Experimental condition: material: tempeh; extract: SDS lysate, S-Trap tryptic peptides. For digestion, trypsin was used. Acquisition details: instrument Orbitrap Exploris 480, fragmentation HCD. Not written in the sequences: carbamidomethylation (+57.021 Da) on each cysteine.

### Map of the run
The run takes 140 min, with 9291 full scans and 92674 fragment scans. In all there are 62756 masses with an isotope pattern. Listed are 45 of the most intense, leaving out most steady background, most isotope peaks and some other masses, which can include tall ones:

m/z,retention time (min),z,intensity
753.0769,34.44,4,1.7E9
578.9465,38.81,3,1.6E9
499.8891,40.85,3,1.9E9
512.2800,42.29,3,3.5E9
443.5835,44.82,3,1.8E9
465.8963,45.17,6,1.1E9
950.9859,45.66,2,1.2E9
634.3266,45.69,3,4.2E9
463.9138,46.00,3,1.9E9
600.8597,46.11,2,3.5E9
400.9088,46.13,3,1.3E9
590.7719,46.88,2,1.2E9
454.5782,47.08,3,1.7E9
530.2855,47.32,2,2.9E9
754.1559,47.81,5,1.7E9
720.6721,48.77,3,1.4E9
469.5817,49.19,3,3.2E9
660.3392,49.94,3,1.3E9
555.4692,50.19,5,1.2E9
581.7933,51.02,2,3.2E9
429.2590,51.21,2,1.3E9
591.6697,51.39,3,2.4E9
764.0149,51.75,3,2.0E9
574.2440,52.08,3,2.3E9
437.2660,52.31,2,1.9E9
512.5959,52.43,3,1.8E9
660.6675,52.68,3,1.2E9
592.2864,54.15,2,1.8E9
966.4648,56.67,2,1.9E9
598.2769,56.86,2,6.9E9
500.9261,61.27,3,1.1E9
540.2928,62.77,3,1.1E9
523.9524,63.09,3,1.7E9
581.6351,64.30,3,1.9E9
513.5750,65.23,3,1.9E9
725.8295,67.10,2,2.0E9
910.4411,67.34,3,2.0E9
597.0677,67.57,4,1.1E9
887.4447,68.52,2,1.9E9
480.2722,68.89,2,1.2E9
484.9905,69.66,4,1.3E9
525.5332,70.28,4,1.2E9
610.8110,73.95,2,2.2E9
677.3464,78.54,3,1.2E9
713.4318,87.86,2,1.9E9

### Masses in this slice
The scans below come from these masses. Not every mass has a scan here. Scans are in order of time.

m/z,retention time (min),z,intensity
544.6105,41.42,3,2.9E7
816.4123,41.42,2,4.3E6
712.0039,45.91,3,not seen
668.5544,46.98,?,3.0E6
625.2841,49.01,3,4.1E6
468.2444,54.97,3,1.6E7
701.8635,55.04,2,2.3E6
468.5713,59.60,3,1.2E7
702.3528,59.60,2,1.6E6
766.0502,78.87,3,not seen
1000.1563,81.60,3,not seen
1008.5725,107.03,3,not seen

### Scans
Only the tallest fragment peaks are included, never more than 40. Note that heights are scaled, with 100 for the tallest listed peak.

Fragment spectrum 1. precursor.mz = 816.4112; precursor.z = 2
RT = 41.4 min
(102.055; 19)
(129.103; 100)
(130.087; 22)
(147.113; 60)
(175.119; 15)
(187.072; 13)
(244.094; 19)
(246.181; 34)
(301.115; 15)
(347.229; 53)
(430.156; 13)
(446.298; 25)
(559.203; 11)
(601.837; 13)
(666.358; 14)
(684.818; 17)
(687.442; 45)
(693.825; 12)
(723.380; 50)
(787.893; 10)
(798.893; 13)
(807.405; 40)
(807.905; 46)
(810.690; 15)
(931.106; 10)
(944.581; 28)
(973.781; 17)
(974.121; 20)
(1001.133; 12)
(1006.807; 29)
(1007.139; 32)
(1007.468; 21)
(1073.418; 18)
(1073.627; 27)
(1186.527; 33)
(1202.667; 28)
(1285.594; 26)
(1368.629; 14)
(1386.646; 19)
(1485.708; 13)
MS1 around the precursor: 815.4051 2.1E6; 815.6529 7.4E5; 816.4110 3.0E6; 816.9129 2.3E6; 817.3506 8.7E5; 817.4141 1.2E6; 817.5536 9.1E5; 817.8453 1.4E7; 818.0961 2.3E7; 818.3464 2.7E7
Ions assigned:
m/z 102.055: imm(E)
m/z 129.103: y(1)-H2O
m/z 130.087: y(1)-NH3
m/z 147.113: y(1)
m/z 187.072: b(2)
m/z 244.094: int(EN)
m/z 246.181: y(2)
m/z 301.115: b(3)
m/z 347.229: y(3)
m/z 430.156: b(4)
m/z 446.298: y(4)
m/z 559.203: b(5)
m/z 601.837: y(11)²⁺
m/z 666.358: y(12)²⁺
m/z 684.818: b(13)-H2O²⁺
m/z 687.442: y(7)
m/z 693.825: b(13)²⁺
m/z 723.380: y(13)²⁺
m/z 787.893: y(14)²⁺
m/z 807.405: precursor-H2O²⁺
m/z 807.905: precursor-NH3²⁺
m/z 944.581: y(9)
m/z 1073.627: y(10)
m/z 1186.527: b(11)
m/z 1202.667: y(11)
m/z 1285.594: b(12)
m/z 1368.629: b(13)-H2O
m/z 1386.646: b(13)
m/z 1485.708: b(14)
Proposed peptide: GENEEEEKGAIVTVK
How sure: 0.99

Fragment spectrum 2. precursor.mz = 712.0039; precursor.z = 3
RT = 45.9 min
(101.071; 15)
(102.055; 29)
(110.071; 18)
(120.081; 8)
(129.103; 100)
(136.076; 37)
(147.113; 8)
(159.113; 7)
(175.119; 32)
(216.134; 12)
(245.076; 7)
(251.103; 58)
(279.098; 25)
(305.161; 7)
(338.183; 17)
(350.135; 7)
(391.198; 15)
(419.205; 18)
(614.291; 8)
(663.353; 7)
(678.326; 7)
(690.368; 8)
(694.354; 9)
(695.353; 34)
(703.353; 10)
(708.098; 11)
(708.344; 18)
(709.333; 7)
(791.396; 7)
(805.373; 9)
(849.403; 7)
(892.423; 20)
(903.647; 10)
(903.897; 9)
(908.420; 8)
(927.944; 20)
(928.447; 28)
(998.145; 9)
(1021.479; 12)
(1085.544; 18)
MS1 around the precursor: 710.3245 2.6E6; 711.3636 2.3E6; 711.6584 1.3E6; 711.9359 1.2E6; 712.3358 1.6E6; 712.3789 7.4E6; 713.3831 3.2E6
Ions assigned:
m/z 101.071: imm(Q)
m/z 129.103: y(1)-H2O
m/z 136.076: imm(Y)
m/z 147.113: y(1)
m/z 251.103: a(2)
m/z 279.098: b(2)
m/z 350.135: b(3)
m/z 791.396: y(15)²⁺
m/z 892.423: y(17)²⁺
m/z 927.944: y(18)²⁺
m/z 928.447: y(18)²⁺ 13C
Proposed peptide: DYASDAAQKTKDYASDGAQK at M+1
How sure: 0.60

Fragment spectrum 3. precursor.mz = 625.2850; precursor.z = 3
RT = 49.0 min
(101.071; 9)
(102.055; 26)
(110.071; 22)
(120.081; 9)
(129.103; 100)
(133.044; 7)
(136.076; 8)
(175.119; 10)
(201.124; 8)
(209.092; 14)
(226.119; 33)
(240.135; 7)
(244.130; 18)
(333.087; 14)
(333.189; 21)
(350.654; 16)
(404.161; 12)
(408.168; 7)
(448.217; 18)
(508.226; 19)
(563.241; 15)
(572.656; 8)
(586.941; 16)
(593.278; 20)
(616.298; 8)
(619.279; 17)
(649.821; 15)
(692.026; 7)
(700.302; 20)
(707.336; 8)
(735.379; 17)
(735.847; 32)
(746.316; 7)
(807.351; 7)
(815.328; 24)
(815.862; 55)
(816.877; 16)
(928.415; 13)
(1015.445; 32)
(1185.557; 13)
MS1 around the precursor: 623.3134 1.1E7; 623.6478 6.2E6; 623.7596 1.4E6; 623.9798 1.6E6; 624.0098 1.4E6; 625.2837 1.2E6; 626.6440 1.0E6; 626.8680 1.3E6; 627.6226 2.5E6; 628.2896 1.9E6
Ions assigned:
m/z 110.071: imm(H)
m/z 133.044: imm(C(cam))
m/z 175.119: y(1)
m/z 201.124: int(IS)
m/z 226.119: b(2)-H2O
m/z 244.130: b(2)
m/z 333.087: int(CGD)
m/z 333.189: y(3)
m/z 350.654: y(6)²⁺
m/z 404.161: b(3)
m/z 408.168: y(7)²⁺
m/z 448.217: y(4)
m/z 508.226: y(9)²⁺
m/z 563.241: y(5)
m/z 586.941: y(16)³⁺
m/z 593.278: y(11)²⁺
m/z 619.279: precursor-H2O³⁺
m/z 649.821: y(12)²⁺
m/z 700.302: y(6)
m/z 707.336: y(13)²⁺
m/z 735.847: y(14)²⁺
m/z 746.316: b(7)
m/z 807.351: y(15)-NH3²⁺
m/z 815.328: y(7)
m/z 815.862: y(15)²⁺
m/z 928.415: y(8)
m/z 1015.445: y(9)
m/z 1185.557: y(11)
Proposed peptide: DKCGDIGISIDHDDGTR
How sure: 0.99

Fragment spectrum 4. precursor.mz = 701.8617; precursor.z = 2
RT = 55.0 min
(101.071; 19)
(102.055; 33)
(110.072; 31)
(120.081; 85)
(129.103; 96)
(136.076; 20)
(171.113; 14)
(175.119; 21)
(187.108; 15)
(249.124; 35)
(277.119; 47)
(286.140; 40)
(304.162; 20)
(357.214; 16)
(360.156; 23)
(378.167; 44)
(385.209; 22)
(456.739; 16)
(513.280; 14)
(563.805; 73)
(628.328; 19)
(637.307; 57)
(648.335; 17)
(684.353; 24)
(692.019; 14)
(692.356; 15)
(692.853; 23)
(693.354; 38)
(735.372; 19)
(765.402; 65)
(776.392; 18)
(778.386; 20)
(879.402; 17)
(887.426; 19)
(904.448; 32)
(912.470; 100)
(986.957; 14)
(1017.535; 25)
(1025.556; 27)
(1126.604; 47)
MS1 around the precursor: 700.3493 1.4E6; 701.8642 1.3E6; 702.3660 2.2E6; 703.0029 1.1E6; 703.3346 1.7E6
Ions assigned:
m/z 101.071: imm(Q)
m/z 102.055: imm(E)
m/z 120.081: imm(F)
m/z 136.076: imm(Y)
m/z 175.119: y(1)
m/z 249.124: a(2)
m/z 277.119: b(2)
m/z 360.156: b(3)-H2O
m/z 378.167: b(3)
m/z 456.739: y(7)²⁺
m/z 513.280: y(8)²⁺
m/z 563.805: y(9)²⁺
m/z 628.328: y(10)²⁺
m/z 637.307: y(5)
m/z 692.853: precursor-H2O²⁺
m/z 693.354: precursor-NH3²⁺
m/z 765.402: y(6)
m/z 912.470: y(7)
m/z 1025.556: y(8)
m/z 1126.604: y(9)
Proposed peptide: FETLFKNQYGR
How sure: 0.99
Likely co-fragmented peptide: GLDVIQQAQSGTGK (2+), giving b(2) 171.113, b(3) 286.140, b(4) 385.209, y(7) 648.335, y(8) 776.392, y(9) 904.448, y(10) 1017.535

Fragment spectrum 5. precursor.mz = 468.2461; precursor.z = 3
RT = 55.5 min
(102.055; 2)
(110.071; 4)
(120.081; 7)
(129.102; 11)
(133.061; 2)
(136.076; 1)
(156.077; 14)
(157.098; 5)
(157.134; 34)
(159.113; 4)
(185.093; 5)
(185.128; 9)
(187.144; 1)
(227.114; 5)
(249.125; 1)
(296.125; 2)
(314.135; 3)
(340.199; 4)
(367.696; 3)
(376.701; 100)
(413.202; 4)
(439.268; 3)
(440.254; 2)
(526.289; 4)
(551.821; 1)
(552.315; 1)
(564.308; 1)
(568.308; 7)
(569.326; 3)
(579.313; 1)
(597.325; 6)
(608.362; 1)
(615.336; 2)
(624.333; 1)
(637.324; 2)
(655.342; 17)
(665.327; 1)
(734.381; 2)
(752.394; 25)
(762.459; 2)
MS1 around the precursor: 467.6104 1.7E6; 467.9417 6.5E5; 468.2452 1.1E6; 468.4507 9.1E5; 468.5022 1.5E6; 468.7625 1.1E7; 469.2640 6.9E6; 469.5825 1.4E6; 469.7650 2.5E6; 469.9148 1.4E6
Ions assigned:
m/z 102.055: imm(E)
m/z 120.081: imm(F)
m/z 136.076: imm(Y)
m/z 249.125: a(2)
Proposed peptide: FETLFKNQYGR
How sure: 0.60
Alternative assignments: PIEGVTALVDM(+15.99)NK [0.05]
The fragments do not clearly separate these candidates.

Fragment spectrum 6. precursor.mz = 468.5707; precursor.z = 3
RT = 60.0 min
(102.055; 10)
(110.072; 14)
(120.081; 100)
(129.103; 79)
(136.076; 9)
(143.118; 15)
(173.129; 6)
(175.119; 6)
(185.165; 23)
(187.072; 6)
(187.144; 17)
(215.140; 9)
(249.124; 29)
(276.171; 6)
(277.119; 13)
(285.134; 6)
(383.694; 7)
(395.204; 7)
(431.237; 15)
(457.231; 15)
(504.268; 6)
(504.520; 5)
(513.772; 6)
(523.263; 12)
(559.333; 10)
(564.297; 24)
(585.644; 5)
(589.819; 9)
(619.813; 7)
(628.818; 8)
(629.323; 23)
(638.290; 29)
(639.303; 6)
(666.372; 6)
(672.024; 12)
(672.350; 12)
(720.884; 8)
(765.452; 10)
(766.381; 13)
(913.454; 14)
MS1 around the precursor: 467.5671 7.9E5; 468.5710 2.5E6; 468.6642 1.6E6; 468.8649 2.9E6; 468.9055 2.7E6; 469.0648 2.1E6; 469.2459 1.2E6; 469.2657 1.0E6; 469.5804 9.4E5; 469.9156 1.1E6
Against scan 4, this peptide measures about 0.98 Da heavier. Recurring here: that scan's b(2) and y(1). Shifted by that mass, divided by the ion's charge: that scan's y(5) to 638.290, y(6) to 766.381, y(7) to 913.454, y(7)²⁺ to 457.231, y(8)²⁺ to 513.772.
Ions assigned:
m/z 102.055: imm(E)
m/z 120.081: imm(F)
m/z 136.076: imm(Y)
m/z 175.119: y(1)
m/z 187.144: int(TL-CO)
m/z 215.140: int(TL)
m/z 249.124: a(2)
m/z 276.171: int(FK)
m/z 277.119: b(2)
m/z 383.694: y(6)²⁺
m/z 395.204: y(3)
m/z 457.231: y(7)²⁺
m/z 513.772: y(8)²⁺
m/z 523.263: y(4)
m/z 564.297: y(9)²⁺
m/z 619.813: y(10)-H2O²⁺
m/z 628.818: y(10)²⁺
m/z 638.290: y(5)
m/z 766.381: y(6)
m/z 913.454: y(7)
Proposed peptide: FETLFKN(+0.98)QYGR
How sure: 0.98

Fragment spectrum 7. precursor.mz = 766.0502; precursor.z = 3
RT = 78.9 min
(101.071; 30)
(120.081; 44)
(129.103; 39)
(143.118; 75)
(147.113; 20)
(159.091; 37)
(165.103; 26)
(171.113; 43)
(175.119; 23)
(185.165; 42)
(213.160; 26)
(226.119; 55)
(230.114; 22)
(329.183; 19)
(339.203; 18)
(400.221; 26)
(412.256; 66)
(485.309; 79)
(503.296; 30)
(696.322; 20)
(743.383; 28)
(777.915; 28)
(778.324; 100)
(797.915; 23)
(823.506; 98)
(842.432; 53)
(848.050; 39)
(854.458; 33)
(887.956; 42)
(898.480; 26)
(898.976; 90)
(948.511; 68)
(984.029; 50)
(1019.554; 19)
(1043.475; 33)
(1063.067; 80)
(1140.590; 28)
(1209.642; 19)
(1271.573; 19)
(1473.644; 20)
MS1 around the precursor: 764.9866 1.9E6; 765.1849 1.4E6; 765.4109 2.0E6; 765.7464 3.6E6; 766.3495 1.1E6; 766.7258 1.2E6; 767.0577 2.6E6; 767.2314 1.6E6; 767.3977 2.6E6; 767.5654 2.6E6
Ions assigned:
m/z 101.071: imm(Q)
m/z 129.103: y(1)-H2O
m/z 147.113: y(1)
m/z 339.203: int(PQL)
m/z 412.256: y(7)²⁺
m/z 485.309: y(4)
m/z 778.324: b(6)
m/z 823.506: y(7)
m/z 1043.475: b(9)
m/z 1140.590: y(10)
m/z 1473.644: b(13)
Proposed peptide: (+42.01)-MQPHQNPPALDSDPQLPQIK
How sure: 0.90

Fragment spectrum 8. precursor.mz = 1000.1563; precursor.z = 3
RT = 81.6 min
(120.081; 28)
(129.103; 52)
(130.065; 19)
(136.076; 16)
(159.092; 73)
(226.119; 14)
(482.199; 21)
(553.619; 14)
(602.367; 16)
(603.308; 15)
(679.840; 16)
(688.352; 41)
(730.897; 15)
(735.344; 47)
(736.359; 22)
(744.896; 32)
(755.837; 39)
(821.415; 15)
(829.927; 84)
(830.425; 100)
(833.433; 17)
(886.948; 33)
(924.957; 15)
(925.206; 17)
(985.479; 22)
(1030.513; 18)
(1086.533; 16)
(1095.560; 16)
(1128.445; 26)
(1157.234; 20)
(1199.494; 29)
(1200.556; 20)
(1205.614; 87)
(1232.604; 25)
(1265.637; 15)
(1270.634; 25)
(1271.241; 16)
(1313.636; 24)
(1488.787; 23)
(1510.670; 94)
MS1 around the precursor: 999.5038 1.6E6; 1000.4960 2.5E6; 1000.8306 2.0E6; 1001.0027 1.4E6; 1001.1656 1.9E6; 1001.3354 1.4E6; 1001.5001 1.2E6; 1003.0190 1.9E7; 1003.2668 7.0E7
Ions assigned:
m/z 120.081: imm(F)
m/z 482.199: b(4)
m/z 679.840: b(13)-NH3²⁺
m/z 688.352: b(13)²⁺
m/z 744.896: b(14)²⁺
m/z 755.837: y(13)²⁺
m/z 1128.445: y(9)
m/z 1199.494: y(10)
m/z 1488.787: b(14)
m/z 1510.670: y(13)
Proposed peptide: TDHQPIKEAALGNIPTIAFCDTDSPMR
How sure: 0.60

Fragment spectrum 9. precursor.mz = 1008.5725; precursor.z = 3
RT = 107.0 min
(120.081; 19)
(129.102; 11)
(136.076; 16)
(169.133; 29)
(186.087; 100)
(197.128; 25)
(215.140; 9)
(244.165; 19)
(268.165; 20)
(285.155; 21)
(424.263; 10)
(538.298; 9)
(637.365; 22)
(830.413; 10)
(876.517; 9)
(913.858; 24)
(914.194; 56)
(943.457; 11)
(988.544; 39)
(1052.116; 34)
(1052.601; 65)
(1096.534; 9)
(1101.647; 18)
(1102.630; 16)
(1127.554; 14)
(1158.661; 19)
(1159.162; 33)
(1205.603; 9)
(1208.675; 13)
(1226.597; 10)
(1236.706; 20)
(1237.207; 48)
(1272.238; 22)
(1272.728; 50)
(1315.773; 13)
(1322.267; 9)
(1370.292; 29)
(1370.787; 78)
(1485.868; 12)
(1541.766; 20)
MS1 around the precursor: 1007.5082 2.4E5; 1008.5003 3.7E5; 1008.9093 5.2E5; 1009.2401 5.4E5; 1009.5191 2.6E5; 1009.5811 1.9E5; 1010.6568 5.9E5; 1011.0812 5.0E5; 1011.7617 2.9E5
Ions assigned:
m/z 120.081: imm(F)
m/z 129.102: y(1)-H2O
m/z 186.087: b(2)
m/z 244.165: y(2)
m/z 268.165: int(PVA)
m/z 285.155: b(3)
m/z 538.298: int(PVAGVN)
m/z 913.858: y(28)³⁺
m/z 914.194: y(28)³⁺ 13C
m/z 988.544: y(9)
m/z 1052.116: y(21)²⁺
m/z 1101.647: y(10)
m/z 1158.661: y(23)²⁺
m/z 1159.162: y(23)²⁺ 13C
m/z 1236.706: y(25)²⁺
m/z 1237.207: y(25)²⁺ 13C
m/z 1272.238: y(26)²⁺
m/z 1315.773: y(12)
m/z 1370.292: y(28)²⁺
m/z 1370.787: y(28)²⁺ 13C
m/z 1485.868: y(14)
Proposed peptide: ANVPVAGVNVPVVGGHAGITILPLFSQATPK
How sure: 0.90

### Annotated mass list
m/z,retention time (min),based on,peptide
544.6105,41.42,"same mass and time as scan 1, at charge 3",GENEEEEKGAIVTVK
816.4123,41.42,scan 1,GENEEEEKGAIVTVK
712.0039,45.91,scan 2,DYASDAAQKTKDYASDGAQK at M+1 (uncertain)
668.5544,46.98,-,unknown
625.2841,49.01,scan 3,DKCGDIGISIDHDDGTR
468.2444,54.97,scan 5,FETLFKNQYGR (uncertain)
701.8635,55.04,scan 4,FETLFKNQYGR
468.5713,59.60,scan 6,FETLFKN(+0.98)QYGR
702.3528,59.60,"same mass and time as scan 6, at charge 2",FETLFKN(+0.98)QYGR
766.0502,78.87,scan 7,(+42.01)-MQPHQNPPALDSDPQLPQIK
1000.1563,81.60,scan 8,TDHQPIKEAALGNIPTIAFCDTDSPMR (uncertain)
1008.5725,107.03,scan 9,ANVPVAGVNVPVVGGHAGITILPLFSQATPK